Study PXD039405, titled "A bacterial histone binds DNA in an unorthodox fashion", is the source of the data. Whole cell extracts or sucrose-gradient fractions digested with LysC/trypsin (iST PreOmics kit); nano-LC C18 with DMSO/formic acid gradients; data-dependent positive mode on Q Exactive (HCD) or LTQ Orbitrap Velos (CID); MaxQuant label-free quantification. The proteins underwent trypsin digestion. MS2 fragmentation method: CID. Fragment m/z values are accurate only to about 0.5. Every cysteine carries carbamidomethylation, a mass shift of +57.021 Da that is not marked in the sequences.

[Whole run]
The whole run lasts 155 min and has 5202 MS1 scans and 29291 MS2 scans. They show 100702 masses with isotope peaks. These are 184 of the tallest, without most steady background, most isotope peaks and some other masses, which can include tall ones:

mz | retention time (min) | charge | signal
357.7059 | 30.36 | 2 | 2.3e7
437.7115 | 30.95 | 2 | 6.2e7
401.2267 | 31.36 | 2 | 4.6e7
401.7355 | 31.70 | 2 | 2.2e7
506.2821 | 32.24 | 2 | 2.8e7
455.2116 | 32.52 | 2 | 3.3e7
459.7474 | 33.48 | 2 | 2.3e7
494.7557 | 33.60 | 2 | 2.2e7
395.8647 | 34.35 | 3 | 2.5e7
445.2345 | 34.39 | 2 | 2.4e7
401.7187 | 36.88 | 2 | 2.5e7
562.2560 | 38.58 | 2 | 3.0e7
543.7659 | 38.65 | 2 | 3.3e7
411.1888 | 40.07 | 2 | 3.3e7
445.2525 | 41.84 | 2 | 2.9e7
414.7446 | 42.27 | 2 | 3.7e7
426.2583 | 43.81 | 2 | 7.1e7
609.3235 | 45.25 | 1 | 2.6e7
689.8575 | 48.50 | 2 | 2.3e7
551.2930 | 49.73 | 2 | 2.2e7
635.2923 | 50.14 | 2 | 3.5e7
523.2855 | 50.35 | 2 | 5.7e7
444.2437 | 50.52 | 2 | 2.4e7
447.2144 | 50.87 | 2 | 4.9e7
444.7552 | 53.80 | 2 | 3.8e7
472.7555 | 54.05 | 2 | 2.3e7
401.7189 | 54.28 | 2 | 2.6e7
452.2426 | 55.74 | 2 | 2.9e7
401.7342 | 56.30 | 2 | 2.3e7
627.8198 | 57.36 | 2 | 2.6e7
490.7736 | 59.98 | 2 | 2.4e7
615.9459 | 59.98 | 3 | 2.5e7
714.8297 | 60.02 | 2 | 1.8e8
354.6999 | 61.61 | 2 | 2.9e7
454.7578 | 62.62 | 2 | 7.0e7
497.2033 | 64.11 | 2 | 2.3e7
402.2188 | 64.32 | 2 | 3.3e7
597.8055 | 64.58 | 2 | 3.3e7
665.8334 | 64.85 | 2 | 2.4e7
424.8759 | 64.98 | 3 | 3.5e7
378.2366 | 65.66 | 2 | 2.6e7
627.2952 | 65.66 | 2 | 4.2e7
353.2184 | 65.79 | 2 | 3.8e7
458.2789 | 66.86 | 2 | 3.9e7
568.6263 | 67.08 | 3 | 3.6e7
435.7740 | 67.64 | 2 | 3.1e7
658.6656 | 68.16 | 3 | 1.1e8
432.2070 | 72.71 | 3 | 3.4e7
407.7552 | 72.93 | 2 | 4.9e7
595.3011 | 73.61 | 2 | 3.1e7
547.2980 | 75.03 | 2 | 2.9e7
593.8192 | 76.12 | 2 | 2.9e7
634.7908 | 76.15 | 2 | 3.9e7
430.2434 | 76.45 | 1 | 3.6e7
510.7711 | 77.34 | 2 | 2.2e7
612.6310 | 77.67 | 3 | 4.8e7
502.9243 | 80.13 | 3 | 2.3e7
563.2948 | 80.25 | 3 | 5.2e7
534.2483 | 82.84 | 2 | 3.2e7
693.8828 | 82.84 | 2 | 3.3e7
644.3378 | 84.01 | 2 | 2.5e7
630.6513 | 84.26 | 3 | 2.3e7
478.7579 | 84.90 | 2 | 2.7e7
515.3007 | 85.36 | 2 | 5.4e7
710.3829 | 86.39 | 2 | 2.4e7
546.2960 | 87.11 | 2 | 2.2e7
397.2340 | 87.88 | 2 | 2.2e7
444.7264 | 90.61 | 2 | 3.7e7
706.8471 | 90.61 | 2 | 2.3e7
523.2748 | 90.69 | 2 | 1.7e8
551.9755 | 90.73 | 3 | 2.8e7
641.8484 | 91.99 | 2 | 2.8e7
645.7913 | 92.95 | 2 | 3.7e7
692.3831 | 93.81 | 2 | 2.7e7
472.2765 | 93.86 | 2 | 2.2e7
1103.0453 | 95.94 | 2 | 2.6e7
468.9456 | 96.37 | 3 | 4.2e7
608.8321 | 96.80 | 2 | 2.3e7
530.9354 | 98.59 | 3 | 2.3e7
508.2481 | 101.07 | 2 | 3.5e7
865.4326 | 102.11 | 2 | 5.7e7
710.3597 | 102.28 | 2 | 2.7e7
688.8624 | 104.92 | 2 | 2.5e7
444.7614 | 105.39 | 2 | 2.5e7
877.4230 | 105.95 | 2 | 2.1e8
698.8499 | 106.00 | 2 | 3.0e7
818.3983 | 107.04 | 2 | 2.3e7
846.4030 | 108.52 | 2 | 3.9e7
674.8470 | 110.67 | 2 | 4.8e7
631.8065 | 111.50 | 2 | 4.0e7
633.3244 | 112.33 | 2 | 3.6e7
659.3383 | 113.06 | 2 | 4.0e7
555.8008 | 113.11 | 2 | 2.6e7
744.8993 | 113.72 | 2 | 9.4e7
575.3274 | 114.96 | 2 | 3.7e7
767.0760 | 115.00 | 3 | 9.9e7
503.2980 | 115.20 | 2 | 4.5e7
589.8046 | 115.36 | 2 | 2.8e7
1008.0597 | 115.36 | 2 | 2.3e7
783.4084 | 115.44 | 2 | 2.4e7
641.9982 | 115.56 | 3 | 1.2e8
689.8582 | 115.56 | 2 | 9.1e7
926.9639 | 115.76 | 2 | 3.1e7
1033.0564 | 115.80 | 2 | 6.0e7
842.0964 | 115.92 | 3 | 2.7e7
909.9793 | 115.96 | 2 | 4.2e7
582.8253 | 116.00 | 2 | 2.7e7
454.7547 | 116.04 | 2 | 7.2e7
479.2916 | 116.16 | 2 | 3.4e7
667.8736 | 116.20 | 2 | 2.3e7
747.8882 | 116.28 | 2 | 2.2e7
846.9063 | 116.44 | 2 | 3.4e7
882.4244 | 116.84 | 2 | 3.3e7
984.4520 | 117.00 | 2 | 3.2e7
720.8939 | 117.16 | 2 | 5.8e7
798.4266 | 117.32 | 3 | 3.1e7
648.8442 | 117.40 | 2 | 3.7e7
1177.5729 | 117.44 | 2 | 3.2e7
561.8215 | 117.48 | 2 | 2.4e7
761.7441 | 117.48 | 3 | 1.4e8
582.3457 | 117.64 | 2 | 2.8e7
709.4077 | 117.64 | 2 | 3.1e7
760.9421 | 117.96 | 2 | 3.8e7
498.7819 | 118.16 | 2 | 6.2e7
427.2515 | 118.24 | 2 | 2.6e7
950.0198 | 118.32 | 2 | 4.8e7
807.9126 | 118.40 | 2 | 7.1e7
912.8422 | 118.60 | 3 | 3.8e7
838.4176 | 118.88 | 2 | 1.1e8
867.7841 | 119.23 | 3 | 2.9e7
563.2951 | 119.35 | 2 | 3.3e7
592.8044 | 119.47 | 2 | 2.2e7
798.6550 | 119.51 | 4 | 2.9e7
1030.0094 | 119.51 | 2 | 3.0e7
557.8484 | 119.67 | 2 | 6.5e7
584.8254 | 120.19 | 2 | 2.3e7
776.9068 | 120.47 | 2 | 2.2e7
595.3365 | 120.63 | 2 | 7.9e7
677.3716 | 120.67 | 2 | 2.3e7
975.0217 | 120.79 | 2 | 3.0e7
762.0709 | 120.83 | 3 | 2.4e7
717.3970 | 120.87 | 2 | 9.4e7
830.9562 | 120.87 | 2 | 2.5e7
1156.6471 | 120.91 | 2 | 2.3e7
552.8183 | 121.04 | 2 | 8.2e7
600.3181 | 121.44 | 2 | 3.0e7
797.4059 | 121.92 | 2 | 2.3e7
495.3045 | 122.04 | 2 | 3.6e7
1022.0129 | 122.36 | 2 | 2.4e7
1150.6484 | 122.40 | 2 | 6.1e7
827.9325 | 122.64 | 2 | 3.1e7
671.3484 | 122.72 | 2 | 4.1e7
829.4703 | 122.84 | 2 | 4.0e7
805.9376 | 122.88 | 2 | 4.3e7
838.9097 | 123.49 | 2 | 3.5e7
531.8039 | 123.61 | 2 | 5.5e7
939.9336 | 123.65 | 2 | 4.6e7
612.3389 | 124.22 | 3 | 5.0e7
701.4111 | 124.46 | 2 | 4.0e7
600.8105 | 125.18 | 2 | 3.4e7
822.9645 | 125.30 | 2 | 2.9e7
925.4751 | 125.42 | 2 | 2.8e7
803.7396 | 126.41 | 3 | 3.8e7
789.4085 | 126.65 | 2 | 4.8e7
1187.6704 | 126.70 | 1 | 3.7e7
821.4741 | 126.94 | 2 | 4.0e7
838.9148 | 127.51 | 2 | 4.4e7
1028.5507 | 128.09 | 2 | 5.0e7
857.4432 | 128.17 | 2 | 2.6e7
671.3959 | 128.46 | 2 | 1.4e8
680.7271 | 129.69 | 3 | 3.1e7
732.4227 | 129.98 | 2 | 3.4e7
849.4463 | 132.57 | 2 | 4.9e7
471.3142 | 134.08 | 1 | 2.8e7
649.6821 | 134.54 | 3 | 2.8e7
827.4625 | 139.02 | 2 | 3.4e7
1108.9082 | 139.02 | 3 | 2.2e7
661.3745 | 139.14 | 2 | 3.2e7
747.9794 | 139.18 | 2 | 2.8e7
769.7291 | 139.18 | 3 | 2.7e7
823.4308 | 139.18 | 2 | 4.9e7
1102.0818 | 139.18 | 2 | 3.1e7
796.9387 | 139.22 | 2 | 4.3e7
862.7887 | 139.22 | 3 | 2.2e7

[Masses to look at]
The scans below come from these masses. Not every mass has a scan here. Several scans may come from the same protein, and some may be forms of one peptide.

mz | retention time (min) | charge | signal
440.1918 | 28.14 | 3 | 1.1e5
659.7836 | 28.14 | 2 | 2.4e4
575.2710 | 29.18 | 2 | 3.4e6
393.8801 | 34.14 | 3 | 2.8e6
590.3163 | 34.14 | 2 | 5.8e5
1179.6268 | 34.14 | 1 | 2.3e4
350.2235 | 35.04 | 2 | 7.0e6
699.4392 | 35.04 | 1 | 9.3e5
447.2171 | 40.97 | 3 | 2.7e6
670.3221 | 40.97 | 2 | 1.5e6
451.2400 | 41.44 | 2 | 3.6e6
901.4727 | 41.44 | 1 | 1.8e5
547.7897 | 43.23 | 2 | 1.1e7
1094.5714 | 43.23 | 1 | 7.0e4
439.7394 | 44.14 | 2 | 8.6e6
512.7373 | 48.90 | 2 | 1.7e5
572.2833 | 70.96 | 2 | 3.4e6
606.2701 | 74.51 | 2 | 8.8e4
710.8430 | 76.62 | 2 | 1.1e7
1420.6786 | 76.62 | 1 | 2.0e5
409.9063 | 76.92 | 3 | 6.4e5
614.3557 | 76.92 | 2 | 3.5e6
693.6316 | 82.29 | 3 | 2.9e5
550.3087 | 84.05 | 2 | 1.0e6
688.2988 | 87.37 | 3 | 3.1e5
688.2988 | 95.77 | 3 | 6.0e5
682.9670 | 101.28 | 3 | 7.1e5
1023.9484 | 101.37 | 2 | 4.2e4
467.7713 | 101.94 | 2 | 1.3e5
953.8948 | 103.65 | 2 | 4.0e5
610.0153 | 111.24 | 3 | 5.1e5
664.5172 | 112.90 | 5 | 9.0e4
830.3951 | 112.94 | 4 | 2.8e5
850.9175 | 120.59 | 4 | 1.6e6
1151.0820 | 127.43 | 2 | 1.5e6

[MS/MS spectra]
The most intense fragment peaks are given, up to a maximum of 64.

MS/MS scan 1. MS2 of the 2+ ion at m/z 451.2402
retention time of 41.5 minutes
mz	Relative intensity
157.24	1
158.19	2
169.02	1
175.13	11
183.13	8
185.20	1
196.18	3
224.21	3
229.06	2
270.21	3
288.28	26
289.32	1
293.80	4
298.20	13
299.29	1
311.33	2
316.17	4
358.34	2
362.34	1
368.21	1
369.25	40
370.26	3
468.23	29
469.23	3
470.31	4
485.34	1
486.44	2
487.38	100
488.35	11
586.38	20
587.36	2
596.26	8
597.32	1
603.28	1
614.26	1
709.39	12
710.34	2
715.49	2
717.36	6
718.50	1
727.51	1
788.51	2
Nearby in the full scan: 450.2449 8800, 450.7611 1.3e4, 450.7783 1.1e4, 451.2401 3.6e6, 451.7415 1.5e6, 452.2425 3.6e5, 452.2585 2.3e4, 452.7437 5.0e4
ID: EGEVAQIR
Reliability: almost certain, 99%
Other contenders: none found
Peak labels:
487.38,y4+
468.23,b5-H2O+
288.28,y2+
586.38,y5+
298.20,b3-H2O+
709.39,b7-H2O+
488.35,y4+ isotope
175.13,y1+
596.26,b6-H2O+
293.80,y5++
316.17,b3+
470.31,y4-NH3+
270.21,y2-H2O+
469.23,b5-H2O+ isotope
486.44,b5+
715.49,y6+
587.36,y5+ isotope

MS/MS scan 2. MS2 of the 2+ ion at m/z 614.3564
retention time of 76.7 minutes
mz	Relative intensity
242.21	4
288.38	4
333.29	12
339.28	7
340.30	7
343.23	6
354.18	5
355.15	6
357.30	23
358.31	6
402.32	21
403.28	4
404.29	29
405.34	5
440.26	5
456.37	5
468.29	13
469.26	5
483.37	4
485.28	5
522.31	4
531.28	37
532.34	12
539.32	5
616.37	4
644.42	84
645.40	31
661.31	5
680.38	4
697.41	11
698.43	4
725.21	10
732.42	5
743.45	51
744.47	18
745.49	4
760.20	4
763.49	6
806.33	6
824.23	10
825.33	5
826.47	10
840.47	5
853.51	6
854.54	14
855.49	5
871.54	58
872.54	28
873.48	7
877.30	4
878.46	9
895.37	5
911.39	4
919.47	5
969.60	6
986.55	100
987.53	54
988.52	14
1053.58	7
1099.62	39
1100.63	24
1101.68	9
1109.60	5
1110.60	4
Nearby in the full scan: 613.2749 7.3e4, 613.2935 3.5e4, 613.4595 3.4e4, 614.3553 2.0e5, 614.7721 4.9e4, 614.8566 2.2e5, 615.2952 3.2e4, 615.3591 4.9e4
ID: KIDQVLENIR
Reliability: almost certain, 99%
Other contenders: none found
Peak labels:
986.55,y8+
644.42,y5+
871.54,y7+
987.53,y8+ isotope
743.45,y6+
1099.62,y9+
531.28,y4+
645.40,y5+ isotope
872.54,y7+ isotope
1100.63,y9+ isotope
357.30,b3+
402.32,y3+
744.47,y6+ isotope
854.54,y7-NH3+
468.29,b4-NH3+
532.34,y4+ isotope
697.41,b6+
826.47,b7+
1053.58,b9+
339.28,b3-H2O+
969.60,y8-NH3+
358.31,b3+ isotope
853.51,y7-H2O+
469.26,b4-NH3+ isotope
855.49,y7-NH3+ isotope
485.28,b4+
680.38,b6-NH3+
698.43,b6+ isotope
403.28,y3+ isotope
242.21,b2+

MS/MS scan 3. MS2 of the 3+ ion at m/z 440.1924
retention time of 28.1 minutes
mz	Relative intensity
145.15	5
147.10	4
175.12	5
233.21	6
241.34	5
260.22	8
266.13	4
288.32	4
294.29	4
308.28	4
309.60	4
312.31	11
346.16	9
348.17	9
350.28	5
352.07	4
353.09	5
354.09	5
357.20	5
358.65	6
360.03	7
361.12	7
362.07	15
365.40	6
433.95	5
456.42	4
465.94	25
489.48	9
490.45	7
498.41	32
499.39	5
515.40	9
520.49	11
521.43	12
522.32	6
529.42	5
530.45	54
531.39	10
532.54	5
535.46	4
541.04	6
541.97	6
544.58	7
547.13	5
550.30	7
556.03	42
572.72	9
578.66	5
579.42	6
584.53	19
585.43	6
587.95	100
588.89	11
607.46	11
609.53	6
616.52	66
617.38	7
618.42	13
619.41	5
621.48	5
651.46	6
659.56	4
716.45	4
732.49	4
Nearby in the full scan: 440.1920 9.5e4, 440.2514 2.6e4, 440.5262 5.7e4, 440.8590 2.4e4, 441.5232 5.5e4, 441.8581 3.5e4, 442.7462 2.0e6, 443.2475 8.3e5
ID: SGDEM(+15.99)REWHR
Reliability: almost certain, 99%
Other contenders: none found
Peak labels:
587.95,y8++
616.52,y9++
530.45,y7++
498.41,y3+
465.94,y6++
521.43,y7-H2O++
312.31,y2+
607.46,y9-H2O++
572.72,b9++
260.22,b3+
499.39,y3+ isotope
145.15,b2+
175.12,y1+

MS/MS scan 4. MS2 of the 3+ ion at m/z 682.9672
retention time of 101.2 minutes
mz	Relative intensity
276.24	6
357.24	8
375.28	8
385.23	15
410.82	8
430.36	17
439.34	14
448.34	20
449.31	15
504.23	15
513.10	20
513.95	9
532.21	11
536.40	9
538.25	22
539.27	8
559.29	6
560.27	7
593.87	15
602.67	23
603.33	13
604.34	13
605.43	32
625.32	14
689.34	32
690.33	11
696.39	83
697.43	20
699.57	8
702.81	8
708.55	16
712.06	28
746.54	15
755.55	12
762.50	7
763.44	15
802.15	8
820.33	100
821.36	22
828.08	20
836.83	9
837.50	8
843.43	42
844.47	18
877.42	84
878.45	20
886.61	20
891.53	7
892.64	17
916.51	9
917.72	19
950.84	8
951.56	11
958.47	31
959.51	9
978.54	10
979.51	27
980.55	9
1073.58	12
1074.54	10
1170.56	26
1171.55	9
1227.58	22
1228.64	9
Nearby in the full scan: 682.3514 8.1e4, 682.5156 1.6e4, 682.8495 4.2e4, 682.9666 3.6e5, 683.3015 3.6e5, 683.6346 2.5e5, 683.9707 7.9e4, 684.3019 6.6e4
ID: RMSEQGMGPDDFASYVEK
Reliability: almost certain, 99%
Other contenders: none found
Peak labels:
820.33,b7+
877.42,b8+
696.39,y6+
843.43,y7+
689.34,b6+
605.43,y11-H2O++
958.47,y8+
712.06,b13++
1170.56,y10+
602.67,b11++
821.36,b7+ isotope
1227.58,y11+
538.25,y4+
886.61,b16++
878.45,b8+ isotope
697.43,y6+ isotope
828.08,b15-H2O++ or y15-H2O++
844.47,y7+ isotope
708.55,y13++
504.23,b4+
746.54,b14-H2O++
593.87,b11-H2O++
439.34,b8++
625.32,y5+
604.34,a5+
755.55,b14++
1073.58,y9+
690.33,b6+ isotope
959.51,y8+ isotope
836.83,b15++ or y15++
1171.55,y10+ isotope
1228.64,y11+ isotope
536.40,b10-H2O++
357.24,y3-H2O+ or b3-H2O+
375.28,y3+
539.27,y4+ isotope
702.81,b13-H2O++
950.84,b17++
699.57,y13-H2O++
410.82,b7++
276.24,y2+

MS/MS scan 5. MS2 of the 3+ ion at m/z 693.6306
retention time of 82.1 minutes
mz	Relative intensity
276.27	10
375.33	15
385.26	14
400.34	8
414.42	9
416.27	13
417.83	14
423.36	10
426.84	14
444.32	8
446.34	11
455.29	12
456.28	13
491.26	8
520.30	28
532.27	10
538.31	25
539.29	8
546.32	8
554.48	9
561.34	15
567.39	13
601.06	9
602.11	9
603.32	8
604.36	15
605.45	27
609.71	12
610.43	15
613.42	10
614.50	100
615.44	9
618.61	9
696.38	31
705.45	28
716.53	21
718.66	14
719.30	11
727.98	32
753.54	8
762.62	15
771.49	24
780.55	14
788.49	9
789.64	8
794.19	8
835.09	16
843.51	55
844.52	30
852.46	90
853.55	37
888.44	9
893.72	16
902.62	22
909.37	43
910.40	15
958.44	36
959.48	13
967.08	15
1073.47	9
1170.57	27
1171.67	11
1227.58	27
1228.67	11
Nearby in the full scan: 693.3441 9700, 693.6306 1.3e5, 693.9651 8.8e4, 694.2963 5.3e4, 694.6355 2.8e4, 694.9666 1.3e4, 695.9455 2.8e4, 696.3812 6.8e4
Compared with scan 4, this peptide measures about 31.99 Da heavier. The peaks in common include that scan's y3+, y4+, y6+, y7+, y8+, y9+, y10+ and y11+. Shifted by that mass, divided by the ion's charge: scan 4's b7+ to 852.46, b7++ to 426.84, b8+ to 909.37, b8++ to 455.29, b13++ to 727.98.
ID: RM(+15.99)SEQGM(+15.99)GPDDFASYVEK
Reliability: almost certain, 99%
Other contenders: none found
Peak labels:
614.50,y11++
852.46,b7+
843.51,y7+
909.37,b8+
853.55,b7+ isotope
958.44,y8+
727.98,b13++
696.38,y6+
844.52,y7+ isotope
520.30,b4+
705.45,b6+
1170.57,y10+
1227.58,y11+
538.31,y4+
771.49,b14++ or y14-H2O++
902.62,b16++
716.53,y13++
967.08,b17++
561.34,b10++
375.33,y3+
910.40,b8+ isotope
426.84,b7++
780.55,y14++
959.48,y8+ isotope
455.29,b8++
1171.67,y10+ isotope
1228.67,y11+ isotope
276.27,y2+ or a2+
888.44,y16++
1073.47,y9+
539.29,y4+ isotope

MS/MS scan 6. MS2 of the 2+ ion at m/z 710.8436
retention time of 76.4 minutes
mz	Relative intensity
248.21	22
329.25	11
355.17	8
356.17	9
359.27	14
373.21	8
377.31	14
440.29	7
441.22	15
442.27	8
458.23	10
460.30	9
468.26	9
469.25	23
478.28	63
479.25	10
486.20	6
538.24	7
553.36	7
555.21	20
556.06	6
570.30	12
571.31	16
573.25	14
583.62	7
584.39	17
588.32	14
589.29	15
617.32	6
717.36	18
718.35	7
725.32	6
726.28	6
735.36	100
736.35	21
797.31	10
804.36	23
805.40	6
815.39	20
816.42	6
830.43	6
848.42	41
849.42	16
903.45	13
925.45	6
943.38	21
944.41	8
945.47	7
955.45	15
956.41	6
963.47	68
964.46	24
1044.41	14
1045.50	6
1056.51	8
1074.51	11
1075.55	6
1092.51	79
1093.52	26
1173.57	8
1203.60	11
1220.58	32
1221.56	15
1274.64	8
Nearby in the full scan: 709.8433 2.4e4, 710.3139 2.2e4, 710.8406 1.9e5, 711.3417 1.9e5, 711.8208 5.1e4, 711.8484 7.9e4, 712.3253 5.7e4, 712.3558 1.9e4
ID: SIQEDLEQTETK
Reliability: almost certain, 99%
Other contenders: none found
Peak labels:
735.36,y6+
1092.51,y9+
963.47,y8+
478.28,y4+
848.42,y7+
1220.58,y10+
1093.52,y9+ isotope
964.46,y8+ isotope
248.21,y2+
943.38,b8+
736.35,y6+ isotope
555.21,b5-H2O+
815.39,b7+
717.36,y6-H2O+
849.42,y7+ isotope
1221.56,y10+ isotope
589.29,y5-NH3+
441.22,b4-NH3+
573.25,b5+
377.31,y3+
1044.41,b9+
588.32,y5-H2O+
359.27,y3-H2O+ or y6-H2O++
1074.51,y9-H2O+
329.25,b3+
797.31,b7-H2O+
458.23,b4+
479.25,y4+ isotope
460.30,y4-H2O+
1274.64,b11+
1173.57,b10+
944.41,b8+ isotope
440.29,b4-H2O+
925.45,b8-H2O+
556.06,b5-H2O+ isotope
816.42,b7+ isotope
1045.50,b9+ isotope
830.43,y7-H2O+

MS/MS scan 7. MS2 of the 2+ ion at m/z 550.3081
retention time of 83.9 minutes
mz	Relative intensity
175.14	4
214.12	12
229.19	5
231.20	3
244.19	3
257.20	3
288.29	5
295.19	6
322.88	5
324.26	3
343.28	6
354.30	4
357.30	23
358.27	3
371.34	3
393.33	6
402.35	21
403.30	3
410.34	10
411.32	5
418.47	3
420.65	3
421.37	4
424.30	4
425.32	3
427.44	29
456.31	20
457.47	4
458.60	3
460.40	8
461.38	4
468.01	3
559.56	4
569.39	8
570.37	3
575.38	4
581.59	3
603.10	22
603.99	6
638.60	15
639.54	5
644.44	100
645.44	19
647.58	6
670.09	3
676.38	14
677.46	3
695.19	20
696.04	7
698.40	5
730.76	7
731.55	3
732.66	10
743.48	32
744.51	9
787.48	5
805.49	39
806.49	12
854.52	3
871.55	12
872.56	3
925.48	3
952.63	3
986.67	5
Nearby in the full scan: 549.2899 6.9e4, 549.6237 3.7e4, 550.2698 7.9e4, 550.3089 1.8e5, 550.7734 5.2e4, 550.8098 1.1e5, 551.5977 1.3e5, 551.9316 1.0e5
Compared with scan 2, this peptide measures about 128.10 Da lighter. Recurring here: scan 2's y3+, y5+, y6+, y7+ and y8+. Shifted by that mass: that scan's b3+ to 229.19 (b2+ here), b4+ to 357.30 (b3+ here), b6+ to 569.39 (b5+ here), b7+ to 698.40 (b6+ here), b9+ to 925.48 (b8+ here).
ID: IDQVLENIR
Reliability: almost certain, 99%
Other contenders: none found
Peak labels:
644.44,y5+
743.48,y6+
427.44,y7-H2O++
357.30,b3+
402.35,y3+
456.31,b4+
645.44,y5+ isotope
871.55,y7+
744.51,y6+ isotope
569.39,b5+
986.67,y8+
288.29,y2+
698.40,b6+
229.19,b2+
175.14,y1+
457.47,b4+ isotope
403.30,y3+ isotope
358.27,b3+ isotope
925.48,b8+
570.37,b5+ isotope
872.56,y7+ isotope
854.52,y7-NH3+

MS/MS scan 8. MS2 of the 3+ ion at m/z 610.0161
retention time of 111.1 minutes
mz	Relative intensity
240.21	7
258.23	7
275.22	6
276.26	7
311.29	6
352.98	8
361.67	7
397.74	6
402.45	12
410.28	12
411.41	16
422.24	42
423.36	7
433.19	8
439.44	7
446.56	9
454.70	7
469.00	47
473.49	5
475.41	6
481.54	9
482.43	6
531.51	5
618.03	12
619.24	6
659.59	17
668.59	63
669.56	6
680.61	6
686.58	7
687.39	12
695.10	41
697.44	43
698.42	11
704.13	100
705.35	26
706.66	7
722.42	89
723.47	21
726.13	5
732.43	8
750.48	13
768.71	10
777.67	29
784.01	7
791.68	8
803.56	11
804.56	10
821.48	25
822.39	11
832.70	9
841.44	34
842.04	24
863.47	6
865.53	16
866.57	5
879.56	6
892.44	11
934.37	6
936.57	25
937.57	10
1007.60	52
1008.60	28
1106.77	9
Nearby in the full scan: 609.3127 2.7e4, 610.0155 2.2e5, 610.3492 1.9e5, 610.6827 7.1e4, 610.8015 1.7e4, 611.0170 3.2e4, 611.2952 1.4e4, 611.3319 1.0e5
ID: KLNIEVPAAAVQTAFQK
Reliability: almost certain, 99%
Other contenders: none found
Peak labels:
704.13,b14++
722.42,y6+
668.59,b13++
1007.60,b10+
469.00,b9++
697.44,b6+
422.24,y3+
695.10,b14-H2O++
841.44,b16++
777.67,b15++
1008.60,b10+ isotope
821.48,y7+
936.57,b9+
723.47,y6+ isotope
659.59,b13-H2O++
411.41,y7++
865.53,b8+
618.03,b12++
892.44,y8+
822.39,y7+ isotope
698.42,b6+ isotope
937.57,b9+ isotope
1106.77,b11+
832.70,b16-H2O++
446.56,y8++
433.19,b8++
258.23,y2-NH3+
423.36,y3+ isotope
361.67,y6++
680.61,y13++
275.22,y2+
397.74,b7++
866.57,b8+ isotope

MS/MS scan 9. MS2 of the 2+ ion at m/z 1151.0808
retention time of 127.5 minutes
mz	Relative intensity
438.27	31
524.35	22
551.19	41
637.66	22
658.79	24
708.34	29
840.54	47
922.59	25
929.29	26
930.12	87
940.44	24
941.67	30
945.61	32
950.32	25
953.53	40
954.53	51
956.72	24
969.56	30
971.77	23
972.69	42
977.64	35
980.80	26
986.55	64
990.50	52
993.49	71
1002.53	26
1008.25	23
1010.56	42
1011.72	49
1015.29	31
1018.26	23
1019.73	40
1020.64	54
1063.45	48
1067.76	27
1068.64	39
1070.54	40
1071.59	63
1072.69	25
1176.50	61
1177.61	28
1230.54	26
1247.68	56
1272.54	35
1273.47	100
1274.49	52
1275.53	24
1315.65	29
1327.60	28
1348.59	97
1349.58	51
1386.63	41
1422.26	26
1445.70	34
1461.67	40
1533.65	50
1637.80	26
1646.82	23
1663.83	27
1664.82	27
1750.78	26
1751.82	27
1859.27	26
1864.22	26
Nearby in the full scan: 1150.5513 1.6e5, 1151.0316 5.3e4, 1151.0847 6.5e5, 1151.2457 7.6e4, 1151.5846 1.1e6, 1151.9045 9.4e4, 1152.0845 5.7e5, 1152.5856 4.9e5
ID: no confident match

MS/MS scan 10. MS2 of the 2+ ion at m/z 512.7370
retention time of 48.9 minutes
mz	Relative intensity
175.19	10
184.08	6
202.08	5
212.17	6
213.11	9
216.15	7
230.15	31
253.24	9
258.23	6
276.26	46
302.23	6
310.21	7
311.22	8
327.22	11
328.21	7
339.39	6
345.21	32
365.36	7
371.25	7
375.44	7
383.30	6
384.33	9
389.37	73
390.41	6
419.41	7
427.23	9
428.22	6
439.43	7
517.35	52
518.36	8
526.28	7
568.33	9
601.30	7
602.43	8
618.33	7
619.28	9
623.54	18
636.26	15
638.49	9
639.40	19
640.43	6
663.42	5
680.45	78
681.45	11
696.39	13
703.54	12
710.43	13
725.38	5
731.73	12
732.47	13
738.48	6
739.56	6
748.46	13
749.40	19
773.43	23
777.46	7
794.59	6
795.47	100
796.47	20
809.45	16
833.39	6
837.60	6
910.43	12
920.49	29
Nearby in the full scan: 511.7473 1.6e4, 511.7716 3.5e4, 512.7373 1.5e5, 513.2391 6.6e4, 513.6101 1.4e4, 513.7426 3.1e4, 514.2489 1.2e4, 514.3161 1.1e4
ID: NDDYQITR
Reliability: almost certain, 99%
Other contenders: none found
Peak labels:
795.47,y6+
680.45,y5+
389.37,y3+
517.35,y4+
276.26,y2+
345.21,b3+
230.15,b2+
796.47,y6+ isotope
749.40,b6+
636.26,b5+
910.43,y7+
327.22,b3-H2O+
681.45,y5+ isotope
175.19,y1+
213.11,b2-NH3+
619.28,b5-NH3+
518.36,y4+ isotope
371.25,y3-H2O+
618.33,b5-H2O+
777.46,y6-H2O+
833.39,b7-NH3+
390.41,y3+ isotope
258.23,y2-H2O+
212.17,b2-H2O+
202.08,a2+
663.42,y5-NH3+

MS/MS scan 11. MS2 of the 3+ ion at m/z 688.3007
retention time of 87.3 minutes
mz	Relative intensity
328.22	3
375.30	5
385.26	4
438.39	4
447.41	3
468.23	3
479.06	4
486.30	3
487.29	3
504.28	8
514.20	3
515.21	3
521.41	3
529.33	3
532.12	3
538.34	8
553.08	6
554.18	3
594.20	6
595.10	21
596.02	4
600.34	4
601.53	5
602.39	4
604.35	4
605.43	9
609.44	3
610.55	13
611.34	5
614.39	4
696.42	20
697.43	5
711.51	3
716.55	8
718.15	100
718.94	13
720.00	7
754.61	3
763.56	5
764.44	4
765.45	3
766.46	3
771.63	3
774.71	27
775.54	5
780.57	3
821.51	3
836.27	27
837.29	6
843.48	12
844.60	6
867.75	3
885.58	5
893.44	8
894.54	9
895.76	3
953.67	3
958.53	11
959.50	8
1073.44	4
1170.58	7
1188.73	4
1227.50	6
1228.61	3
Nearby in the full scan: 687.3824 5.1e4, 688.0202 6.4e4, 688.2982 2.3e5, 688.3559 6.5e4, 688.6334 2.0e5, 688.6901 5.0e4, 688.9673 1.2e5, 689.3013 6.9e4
Relative to scan 5, the neutral mass is about 15.99 Da lighter. The peaks in common include scan 5's y4+, y6+, y7+, y8+, y9+, y10+, y13++ and y14++. Moved by the same mass, divided by the ion's charge: that scan's b4+ to 504.28, b8+ to 893.44, b16++ to 894.54.
ID: RMSEQGM(+15.99)GPDDFASYVEK
Reliability: highly likely, 95%
Other contenders: none found
Peak labels:
696.42,y6+
610.55,b11++
843.48,y7+
958.53,y8+
894.54,b16++
605.43,y11-H2O++
504.28,b4+
893.44,b8+
716.55,y13++
959.50,y8+ isotope
538.34,y4+
1170.58,y10+
844.60,y7+ isotope
697.43,y6+ isotope
1073.44,y9+
780.57,y14++
486.30,b4-H2O+

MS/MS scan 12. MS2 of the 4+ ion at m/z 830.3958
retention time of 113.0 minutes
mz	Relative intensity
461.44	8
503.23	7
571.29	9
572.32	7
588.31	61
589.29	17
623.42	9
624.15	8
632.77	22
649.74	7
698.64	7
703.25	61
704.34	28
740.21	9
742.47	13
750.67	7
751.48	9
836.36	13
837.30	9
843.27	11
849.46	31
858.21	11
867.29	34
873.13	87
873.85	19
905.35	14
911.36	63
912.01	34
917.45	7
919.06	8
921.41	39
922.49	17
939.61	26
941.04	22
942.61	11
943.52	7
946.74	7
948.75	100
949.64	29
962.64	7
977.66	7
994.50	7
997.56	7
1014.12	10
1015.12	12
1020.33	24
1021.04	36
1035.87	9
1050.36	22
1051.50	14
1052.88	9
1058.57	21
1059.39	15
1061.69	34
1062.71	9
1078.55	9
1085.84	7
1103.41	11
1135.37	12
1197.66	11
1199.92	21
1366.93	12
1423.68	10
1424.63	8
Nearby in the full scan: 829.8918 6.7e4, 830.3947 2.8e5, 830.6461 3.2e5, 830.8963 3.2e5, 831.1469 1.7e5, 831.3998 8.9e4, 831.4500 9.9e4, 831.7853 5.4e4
ID: HYAEALNEHKLEPISYPEFEFADPTENK
Reliability: almost certain, 99%
Other contenders: none found
Peak labels:
948.75,b16++
911.36,b23+++ or b8-NH3+
588.31,y5+
703.25,y6+
921.41,y8+
1061.69,b18++
867.29,b15++
849.46,b21+++
704.34,y6+ isotope
939.61,b16-H2O++
1020.33,b26+++
632.77,b16+++
1050.36,y9+
1199.92,b20++
589.29,y5+ isotope
922.49,y8+ isotope
1051.50,y9+ isotope
1135.37,b19++
942.61,y16++
1197.66,y10+
1423.68,y12+
571.29,y5-NH3+
461.44,y8++
1424.63,y12+ isotope

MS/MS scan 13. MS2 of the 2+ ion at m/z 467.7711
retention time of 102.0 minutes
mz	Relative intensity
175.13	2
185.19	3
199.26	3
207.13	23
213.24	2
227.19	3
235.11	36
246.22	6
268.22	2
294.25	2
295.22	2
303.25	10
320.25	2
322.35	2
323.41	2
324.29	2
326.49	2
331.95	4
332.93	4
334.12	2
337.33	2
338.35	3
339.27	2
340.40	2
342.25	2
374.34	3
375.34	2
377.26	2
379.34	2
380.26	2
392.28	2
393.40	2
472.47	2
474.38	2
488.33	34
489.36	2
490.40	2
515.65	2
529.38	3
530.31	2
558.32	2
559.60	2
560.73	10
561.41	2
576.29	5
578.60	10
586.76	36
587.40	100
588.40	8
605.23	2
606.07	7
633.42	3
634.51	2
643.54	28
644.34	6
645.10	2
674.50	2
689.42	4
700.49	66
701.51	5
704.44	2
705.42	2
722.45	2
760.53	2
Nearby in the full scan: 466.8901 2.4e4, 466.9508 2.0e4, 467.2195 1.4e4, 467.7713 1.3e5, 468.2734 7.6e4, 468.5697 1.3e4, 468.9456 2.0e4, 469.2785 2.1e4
ID: SFIVELAR
Reliability: highly likely, 85%
Other contenders: none found
Peak labels:
587.40,y5+
700.49,y6+
235.11,b2+
488.33,y4+
207.13,a2+
588.40,y5+ isotope
246.22,y2+
701.51,y6+ isotope
576.29,b5+
689.42,b6+
558.32,b5-H2O+
489.36,y4+ isotope
175.13,y1+

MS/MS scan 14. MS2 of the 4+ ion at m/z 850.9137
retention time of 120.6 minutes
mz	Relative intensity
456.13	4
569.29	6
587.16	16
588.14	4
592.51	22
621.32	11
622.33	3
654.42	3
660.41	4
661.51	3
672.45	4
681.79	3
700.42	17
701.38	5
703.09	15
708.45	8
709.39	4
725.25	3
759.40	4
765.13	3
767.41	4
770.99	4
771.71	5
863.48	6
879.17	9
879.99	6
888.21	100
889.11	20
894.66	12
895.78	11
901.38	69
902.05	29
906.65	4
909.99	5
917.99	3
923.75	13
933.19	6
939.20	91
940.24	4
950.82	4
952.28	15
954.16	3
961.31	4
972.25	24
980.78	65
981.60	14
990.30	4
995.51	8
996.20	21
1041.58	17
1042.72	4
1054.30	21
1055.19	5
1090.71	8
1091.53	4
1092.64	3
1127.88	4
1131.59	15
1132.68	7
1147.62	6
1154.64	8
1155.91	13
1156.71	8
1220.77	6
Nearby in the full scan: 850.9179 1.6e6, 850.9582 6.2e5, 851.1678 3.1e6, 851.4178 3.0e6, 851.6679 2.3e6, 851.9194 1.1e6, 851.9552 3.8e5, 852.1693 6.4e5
ID: MGDIAVINFEGFM(+15.99)GGAPLENGSGTDHHLELGAK
Reliability: highly likely, 90%
Other contenders: none found
Peak labels:
888.21,y17++
939.20,y27+++
901.38,y26+++
980.78,y20++
592.51,y17+++
1054.30,y21++
700.42,b7+
587.16,b6+
952.28,y19++
703.09,y21+++
1155.91,y23++
923.75,y18++
879.17,y17-H2O++
1090.71,b10+ or y32+++
569.29,b6-H2O+
1147.62,b11+
1220.77,y24++
701.38,b7+ isotope
588.14,b6+ isotope
767.41,y7+

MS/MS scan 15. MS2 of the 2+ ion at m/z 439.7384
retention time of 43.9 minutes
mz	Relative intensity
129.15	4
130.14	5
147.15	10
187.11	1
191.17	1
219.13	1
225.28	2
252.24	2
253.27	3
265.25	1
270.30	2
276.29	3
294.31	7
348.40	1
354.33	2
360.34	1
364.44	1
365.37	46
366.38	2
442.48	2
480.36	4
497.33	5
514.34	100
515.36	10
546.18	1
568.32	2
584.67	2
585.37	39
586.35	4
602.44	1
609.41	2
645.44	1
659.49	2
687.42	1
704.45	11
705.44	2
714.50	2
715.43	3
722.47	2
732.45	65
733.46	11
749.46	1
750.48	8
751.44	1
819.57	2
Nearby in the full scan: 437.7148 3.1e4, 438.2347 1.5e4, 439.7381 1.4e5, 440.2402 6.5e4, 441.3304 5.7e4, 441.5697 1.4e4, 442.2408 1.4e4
ID: RIEDAFK
Reliability: almost certain, 99%
Other contenders: none found
Peak labels:
514.34,b4+
732.45,b6+
365.37,y3+
585.37,b5+
704.45,y6-H2O+ or a6+
733.46,b6+ isotope
515.36,b4+ isotope
147.15,y1+
294.31,y2+
130.14,y1-NH3+
497.33,b4-NH3+
480.36,y4+
586.35,b5+ isotope
276.29,y2-H2O+
715.43,b6-NH3+
253.27,b2-NH3+
722.47,y6+
366.38,y3+ isotope

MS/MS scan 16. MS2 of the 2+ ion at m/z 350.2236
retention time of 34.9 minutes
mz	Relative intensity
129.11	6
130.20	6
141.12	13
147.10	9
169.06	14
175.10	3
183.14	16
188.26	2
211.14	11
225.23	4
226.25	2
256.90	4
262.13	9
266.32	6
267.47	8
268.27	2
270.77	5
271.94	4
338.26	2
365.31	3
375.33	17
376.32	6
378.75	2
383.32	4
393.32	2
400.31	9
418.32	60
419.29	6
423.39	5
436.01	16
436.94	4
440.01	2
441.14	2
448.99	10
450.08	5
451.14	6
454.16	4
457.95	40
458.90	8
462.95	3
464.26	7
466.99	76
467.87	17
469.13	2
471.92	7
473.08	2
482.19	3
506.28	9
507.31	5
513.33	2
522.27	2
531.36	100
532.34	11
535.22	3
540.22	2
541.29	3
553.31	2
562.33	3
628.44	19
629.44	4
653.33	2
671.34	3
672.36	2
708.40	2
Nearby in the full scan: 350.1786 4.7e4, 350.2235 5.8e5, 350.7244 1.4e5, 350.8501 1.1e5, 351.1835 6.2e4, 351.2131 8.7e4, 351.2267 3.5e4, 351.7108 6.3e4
ID: APLATVK
Reliability: highly likely, 95%
Other contenders: none found
Peak labels:
531.36,y5+
418.32,y4+
628.44,y6+
169.06,b2+
141.12,a2+
532.34,y5+ isotope
147.10,y1+
400.31,y4-H2O+
419.29,y4+ isotope
129.11,y1-H2O+
629.44,y6+ isotope
513.33,y5-H2O+
553.31,b6+

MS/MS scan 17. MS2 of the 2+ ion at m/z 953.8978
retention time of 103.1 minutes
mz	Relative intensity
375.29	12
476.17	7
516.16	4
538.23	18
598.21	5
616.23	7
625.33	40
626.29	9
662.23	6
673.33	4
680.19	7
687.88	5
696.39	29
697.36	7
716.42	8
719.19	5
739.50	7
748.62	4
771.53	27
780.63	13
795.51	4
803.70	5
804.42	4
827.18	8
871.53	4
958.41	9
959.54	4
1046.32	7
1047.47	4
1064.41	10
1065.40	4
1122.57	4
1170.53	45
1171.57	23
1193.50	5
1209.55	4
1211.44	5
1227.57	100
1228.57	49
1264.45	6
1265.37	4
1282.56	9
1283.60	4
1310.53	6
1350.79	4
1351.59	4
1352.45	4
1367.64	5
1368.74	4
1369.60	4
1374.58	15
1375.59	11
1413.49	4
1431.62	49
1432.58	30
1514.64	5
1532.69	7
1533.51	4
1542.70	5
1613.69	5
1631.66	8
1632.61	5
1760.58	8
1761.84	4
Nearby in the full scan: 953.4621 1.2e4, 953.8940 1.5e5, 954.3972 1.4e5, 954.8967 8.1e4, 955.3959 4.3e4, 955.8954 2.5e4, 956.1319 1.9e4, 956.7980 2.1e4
Relative to scan 11, the neutral mass is about 156.10 Da lighter. The peaks in common include scan 11's y4+, y6+, y8+, y10+, y13++ and y14++.
ID: MSEQGM(+15.99)GPDDFASYVEK
Reliability: almost certain, 99%
Other contenders: none found
Peak labels:
1227.57,y11+
1431.62,y13+
1228.57,y11+ isotope
1170.53,y10+
625.33,y5+
1432.58,y13+ isotope
696.39,y6+
771.53,y14-H2O++
1171.57,y10+ isotope
538.23,y4+
1374.58,y12+
780.63,y14++
375.29,y3+
1375.59,y12+ isotope
1064.41,b10+
1282.56,b12+
626.29,y5+ isotope
958.41,y8+
1760.58,b16+
1631.66,b15+
716.42,y13++
1046.32,b10-H2O+
476.17,b4+
1532.69,b14+
680.19,b6+
697.36,y6+ isotope
662.23,b6-H2O+
1264.45,b12-H2O+
1632.61,b15+ isotope
1613.69,b15-H2O+
1193.50,b11-H2O+
1542.70,y14-NH3+
1514.64,b14-H2O+
687.88,y12++
1211.44,b11+
719.19,b7-H2O+
959.54,y8+ isotope
1369.60,b13+
1209.55,y11-H2O+
1533.51,b14+ isotope
1351.59,b13-H2O+
516.16,b5-NH3+
1065.40,b10+ isotope
1283.60,b12+ isotope

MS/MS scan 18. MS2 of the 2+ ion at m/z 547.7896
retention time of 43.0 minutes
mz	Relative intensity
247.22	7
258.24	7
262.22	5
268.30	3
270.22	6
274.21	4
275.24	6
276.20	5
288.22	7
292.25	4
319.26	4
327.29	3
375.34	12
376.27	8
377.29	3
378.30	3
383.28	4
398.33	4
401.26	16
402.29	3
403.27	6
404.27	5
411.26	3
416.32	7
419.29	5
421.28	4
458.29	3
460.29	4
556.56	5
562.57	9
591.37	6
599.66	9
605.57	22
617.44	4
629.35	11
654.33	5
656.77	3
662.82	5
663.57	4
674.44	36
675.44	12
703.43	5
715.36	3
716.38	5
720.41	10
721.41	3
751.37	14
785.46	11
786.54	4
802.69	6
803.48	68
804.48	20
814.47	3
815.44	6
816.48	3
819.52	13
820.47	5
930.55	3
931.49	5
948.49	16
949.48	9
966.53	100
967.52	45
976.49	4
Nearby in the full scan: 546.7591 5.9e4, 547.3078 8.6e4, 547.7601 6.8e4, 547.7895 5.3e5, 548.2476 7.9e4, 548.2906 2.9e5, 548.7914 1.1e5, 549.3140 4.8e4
ID: KYEGLEVEK
Reliability: almost certain, 99%
Other contenders: none found
Peak labels:
966.53,y8+
803.48,y7+
967.52,y8+ isotope
674.44,y6+
804.48,y7+ isotope
948.49,b8+
819.52,b7+
675.44,y6+ isotope
375.34,y3+
785.46,y7-H2O+
720.41,b6+
258.24,y2-H2O+
275.24,b2-NH3+
403.27,b3-H2O+
591.37,b5+
703.43,b6-NH3+
276.20,y2+
820.47,b7+ isotope
931.49,b8-NH3+
617.44,y5+
421.28,b3+
292.25,b2+
460.29,b4-H2O+
274.21,b2-H2O+
721.41,b6+ isotope
930.55,b8-H2O+

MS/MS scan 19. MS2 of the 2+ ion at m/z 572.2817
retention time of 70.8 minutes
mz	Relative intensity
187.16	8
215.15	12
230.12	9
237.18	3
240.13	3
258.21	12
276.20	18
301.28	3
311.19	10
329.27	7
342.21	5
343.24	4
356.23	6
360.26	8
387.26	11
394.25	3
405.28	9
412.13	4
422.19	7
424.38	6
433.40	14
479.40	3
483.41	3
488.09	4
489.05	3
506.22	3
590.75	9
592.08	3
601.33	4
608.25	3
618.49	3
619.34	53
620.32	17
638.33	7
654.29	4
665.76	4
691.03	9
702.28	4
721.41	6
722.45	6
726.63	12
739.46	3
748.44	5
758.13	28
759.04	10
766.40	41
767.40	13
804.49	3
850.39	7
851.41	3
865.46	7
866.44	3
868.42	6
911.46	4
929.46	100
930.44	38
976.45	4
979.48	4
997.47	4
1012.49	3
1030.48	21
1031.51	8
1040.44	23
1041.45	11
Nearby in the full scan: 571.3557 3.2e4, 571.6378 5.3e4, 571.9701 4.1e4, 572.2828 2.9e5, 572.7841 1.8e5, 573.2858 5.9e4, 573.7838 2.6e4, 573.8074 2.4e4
ID: LTYM(+15.99)LTEEK
Reliability: more likely than not, 70%
Other contenders: LTYM(+15.99)ITEEK [less likely, 25%]
The sequence fits with Ile and with Leu.
Peak labels for the leading candidate:
929.46,y7+
619.34,y5+
766.40,y6+
930.44,y7+ isotope
1030.48,y8+
276.20,y2+
767.40,y6+ isotope
215.15,b2+
258.21,y2-H2O+
387.26,y3-H2O+
405.28,y3+
360.26,b3-H2O+
1031.51,y8+ isotope
187.16,a2+
638.33,b5+
850.39,b7-H2O+
721.41,b6-H2O+
868.42,b7+
748.44,y6-H2O+
979.48,b8-H2O+
911.46,y7-H2O+
997.47,b8+
601.33,y5-H2O+
1012.49,y8-H2O+
739.46,b6+
851.41,b7-H2O+ isotope
506.22,y4+

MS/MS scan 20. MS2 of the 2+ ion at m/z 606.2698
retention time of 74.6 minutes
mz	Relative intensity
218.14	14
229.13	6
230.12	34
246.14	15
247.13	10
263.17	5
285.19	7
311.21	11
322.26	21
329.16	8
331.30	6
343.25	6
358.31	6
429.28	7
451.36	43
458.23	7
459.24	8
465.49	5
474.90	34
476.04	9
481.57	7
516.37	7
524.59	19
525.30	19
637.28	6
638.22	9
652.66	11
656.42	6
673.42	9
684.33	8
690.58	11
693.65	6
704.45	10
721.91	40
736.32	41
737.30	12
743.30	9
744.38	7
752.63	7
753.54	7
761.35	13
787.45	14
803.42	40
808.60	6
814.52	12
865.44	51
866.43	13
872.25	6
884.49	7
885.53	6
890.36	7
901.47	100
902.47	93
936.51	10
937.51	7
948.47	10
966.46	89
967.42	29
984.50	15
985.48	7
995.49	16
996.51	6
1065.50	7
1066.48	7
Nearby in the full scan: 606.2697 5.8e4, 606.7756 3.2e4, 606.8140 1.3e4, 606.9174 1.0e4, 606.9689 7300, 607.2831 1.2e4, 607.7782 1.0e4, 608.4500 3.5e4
ID: NMTEEGVEFR
Reliability: almost certain, 99%
Other contenders: none found
Peak labels:
966.46,y8+
865.44,y7+
451.36,y3+
736.32,y6+
474.90,y8-H2O++
967.42,y8+ isotope
322.26,y2+
246.14,b2+
218.14,a2+
866.43,y7+ isotope
761.35,b7+
737.30,y6+ isotope
948.47,y8-H2O+
743.30,b7-H2O+
329.16,b3-H2O+
459.24,b4-NH3+
458.23,b4-H2O+
890.36,b8+
229.13,b2-NH3+

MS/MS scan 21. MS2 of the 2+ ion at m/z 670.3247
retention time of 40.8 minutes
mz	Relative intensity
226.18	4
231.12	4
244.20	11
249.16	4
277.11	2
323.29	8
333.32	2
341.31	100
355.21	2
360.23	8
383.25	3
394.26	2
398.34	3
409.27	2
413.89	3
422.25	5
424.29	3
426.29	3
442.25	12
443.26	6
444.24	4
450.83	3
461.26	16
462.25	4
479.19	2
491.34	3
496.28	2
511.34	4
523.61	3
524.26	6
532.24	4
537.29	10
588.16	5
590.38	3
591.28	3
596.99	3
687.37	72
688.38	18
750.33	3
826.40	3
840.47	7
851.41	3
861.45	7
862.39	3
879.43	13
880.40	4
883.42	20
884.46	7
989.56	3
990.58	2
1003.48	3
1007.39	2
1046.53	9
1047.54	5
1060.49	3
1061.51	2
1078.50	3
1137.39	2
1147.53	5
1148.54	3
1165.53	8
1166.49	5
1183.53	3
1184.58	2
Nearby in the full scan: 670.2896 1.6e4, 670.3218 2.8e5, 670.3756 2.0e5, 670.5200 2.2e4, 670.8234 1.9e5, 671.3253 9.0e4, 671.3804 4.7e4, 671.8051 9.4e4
ID: EFYGRPEQASR
Reliability: almost certain, 99%
Other contenders: none found
Peak labels:
687.37,y6+
883.42,y8-NH3+
688.38,y6+ isotope
461.26,y4+
879.43,b7+
244.20,y2-H2O+
1046.53,y9-NH3+
1165.53,b10+
884.46,y8-NH3+ isotope
861.45,b7-H2O+
1166.49,b10+ isotope
1147.53,b10-H2O+
1047.54,y9-NH3+ isotope
880.40,b7+ isotope
249.16,a2+
462.25,y4+ isotope
1078.50,b9+
590.38,y5+
826.40,y7-NH3+
750.33,b6+
989.56,b8-H2O+
1060.49,b9-H2O+
1007.39,b8+
333.32,y3+
277.11,b2+
479.19,b4-H2O+

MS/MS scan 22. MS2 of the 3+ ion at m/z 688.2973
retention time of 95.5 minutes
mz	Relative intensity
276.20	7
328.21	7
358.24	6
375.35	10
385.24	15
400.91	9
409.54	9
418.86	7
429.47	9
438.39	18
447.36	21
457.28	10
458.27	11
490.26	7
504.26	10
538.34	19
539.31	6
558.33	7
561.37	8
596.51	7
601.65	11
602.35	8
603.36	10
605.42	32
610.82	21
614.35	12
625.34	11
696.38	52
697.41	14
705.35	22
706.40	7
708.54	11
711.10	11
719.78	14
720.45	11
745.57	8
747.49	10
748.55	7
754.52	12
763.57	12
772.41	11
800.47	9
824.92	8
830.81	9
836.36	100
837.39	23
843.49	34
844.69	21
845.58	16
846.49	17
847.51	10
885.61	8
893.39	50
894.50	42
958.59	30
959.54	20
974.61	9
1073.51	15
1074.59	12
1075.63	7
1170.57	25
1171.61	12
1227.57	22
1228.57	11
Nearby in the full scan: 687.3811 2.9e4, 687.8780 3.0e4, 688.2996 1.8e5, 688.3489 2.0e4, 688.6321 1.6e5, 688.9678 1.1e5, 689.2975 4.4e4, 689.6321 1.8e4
The same precursor as scan 11, but 8 min later. A modification may sit on another residue here, which would move the fragments between the two sites. The peaks in common include scan 11's b8+, b11++, y4+, y6+, y7+, y8+, y9+ and y10+.
ID: RM(+15.99)SEQGMGPDDFASYVEK
Reliability: highly likely, 95%
Other contenders: none found
Peak labels:
836.36,b7+
696.38,y6+
893.39,b8+
843.49,y7+
605.42,y11-H2O++
958.59,y8+
1170.57,y10+
837.39,b7+ isotope
1227.57,y11+
705.35,b6+
610.82,b11++
447.36,b8++
959.54,y8+ isotope
538.34,y4+
1073.51,y9+
697.41,y6+ isotope
719.78,b13++
754.52,b14-H2O++
1074.59,y9+ isotope
614.35,y11++
1171.61,y10+ isotope
763.57,b14++ or y14-H2O++
772.41,y14++
1228.57,y11+ isotope
625.34,y5+
708.54,y13++
375.35,y3+
885.61,b16-H2O++
418.86,b7++
706.40,b6+ isotope
539.31,y4+ isotope
358.24,y3-NH3+

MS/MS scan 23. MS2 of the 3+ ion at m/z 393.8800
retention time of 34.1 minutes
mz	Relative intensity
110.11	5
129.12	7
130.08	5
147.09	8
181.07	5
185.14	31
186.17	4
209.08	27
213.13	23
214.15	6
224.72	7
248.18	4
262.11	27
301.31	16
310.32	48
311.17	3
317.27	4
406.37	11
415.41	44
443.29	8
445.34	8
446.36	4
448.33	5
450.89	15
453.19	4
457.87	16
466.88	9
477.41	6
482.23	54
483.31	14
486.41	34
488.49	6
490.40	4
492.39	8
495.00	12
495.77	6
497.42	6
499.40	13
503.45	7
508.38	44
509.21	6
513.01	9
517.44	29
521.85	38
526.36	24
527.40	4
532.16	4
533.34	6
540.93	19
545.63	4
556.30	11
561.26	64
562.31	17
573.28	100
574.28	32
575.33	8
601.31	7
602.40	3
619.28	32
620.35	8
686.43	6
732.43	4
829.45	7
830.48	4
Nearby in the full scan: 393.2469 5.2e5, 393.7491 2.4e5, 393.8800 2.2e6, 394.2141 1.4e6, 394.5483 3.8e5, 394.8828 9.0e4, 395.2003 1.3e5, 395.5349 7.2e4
ID: HAAAPLHSFTK
Reliability: almost certain, 99%
Other contenders: none found
Peak labels:
561.26,b6+
482.23,y4+
310.32,y5++
508.38,b10-H2O++
415.41,y7++
521.85,y10++
486.41,y9++
619.28,y5+
517.44,b10++
262.11,b3-H2O+
209.08,b2+
562.31,b6+ isotope
457.87,b9-H2O++
301.31,y5-H2O++ or y8+++
450.89,y8++
483.31,y4+ isotope
406.37,y7-H2O++
466.88,b9++
147.09,y1+
620.35,y5+ isotope
129.12,y1-H2O+
224.72,b5++
829.45,y7+
448.33,b5+
181.07,a2+
732.43,y6+
830.48,y7+ isotope
248.18,y2+

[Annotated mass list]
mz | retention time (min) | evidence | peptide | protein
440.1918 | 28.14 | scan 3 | SGDEM(+15.99)REWHR | engB
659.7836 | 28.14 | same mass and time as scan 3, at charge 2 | SGDEM(+15.99)REWHR | engB
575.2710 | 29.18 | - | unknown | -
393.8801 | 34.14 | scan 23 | HAAAPLHSFTK | dsbA
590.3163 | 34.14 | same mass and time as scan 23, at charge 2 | HAAAPLHSFTK | dsbA
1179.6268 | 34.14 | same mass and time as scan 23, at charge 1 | HAAAPLHSFTK | dsbA
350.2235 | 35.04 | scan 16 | APLATVK | tig
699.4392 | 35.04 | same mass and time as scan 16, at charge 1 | APLATVK | tig
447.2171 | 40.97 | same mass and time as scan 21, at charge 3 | EFYGRPEQASR | tig
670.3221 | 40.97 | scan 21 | EFYGRPEQASR | tig
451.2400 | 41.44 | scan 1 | EGEVAQIR | dsbA
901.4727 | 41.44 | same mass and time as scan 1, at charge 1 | EGEVAQIR | dsbA
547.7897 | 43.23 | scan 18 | KYEGLEVEK | tig
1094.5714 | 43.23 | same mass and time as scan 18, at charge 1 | KYEGLEVEK | tig
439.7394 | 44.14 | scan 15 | RIEDAFK | tig
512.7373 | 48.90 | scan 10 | NDDYQITR | Tetratricopeptide repeat protein (Q6MMZ5)
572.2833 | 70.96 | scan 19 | LTYM(+15.99)LTEEK (I or L uncertain) | tig
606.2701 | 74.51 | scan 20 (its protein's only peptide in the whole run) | NMTEEGVEFR | tgt (rests on one peptide)
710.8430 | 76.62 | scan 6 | SIQEDLEQTETK | tig
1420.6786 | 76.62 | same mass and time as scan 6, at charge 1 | SIQEDLEQTETK | tig
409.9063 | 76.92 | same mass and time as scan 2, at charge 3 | KIDQVLENIR | tig
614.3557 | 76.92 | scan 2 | KIDQVLENIR | tig
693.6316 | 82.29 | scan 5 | RM(+15.99)SEQGM(+15.99)GPDDFASYVEK | tig
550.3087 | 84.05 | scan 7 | IDQVLENIR | tig
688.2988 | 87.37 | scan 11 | RMSEQGM(+15.99)GPDDFASYVEK | tig
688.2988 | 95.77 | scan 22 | RM(+15.99)SEQGMGPDDFASYVEK | tig
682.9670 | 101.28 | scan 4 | RMSEQGMGPDDFASYVEK | tig
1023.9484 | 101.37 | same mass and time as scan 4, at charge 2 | RMSEQGMGPDDFASYVEK | tig
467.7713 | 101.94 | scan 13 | SFIVELAR | Tetratricopeptide repeat protein (Q6MMZ5)
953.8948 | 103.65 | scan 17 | MSEQGM(+15.99)GPDDFASYVEK | tig
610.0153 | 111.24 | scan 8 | KLNIEVPAAAVQTAFQK | tig
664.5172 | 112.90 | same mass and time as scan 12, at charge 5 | HYAEALNEHKLEPISYPEFEFADPTENK | tig
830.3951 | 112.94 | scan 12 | HYAEALNEHKLEPISYPEFEFADPTENK | tig
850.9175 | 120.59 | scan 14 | MGDIAVINFEGFM(+15.99)GGAPLENGSGTDHHLELGAK | tig
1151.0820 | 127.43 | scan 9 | unknown | -

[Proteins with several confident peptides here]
- Scans 1 and 23: 2 peptides of Thiol:disulfide interchange protein dsbA (dsbA, Q6MLA8). These scans cover residues 250-260 and 365-372 of its 402 residues.
- Scans 2, 4, 5, 6, 7, 8, 11, 12, 14, 15, 16, 17, 18, 19, 21 and 22: 13 peptides of Trigger factor (tig, Q6MH01). These scans cover residues 14-30, 49-55, 74-101, 119-127, 136-145, 162-194, 270-288, 322-339 and 394-413 of its 437 residues.
- Scans 10 and 13: 2 peptides of Tetratricopeptide repeat protein (Bd1474, Q6MMZ5). These scans cover residues 275-282 and 493-500 of its 713 residues.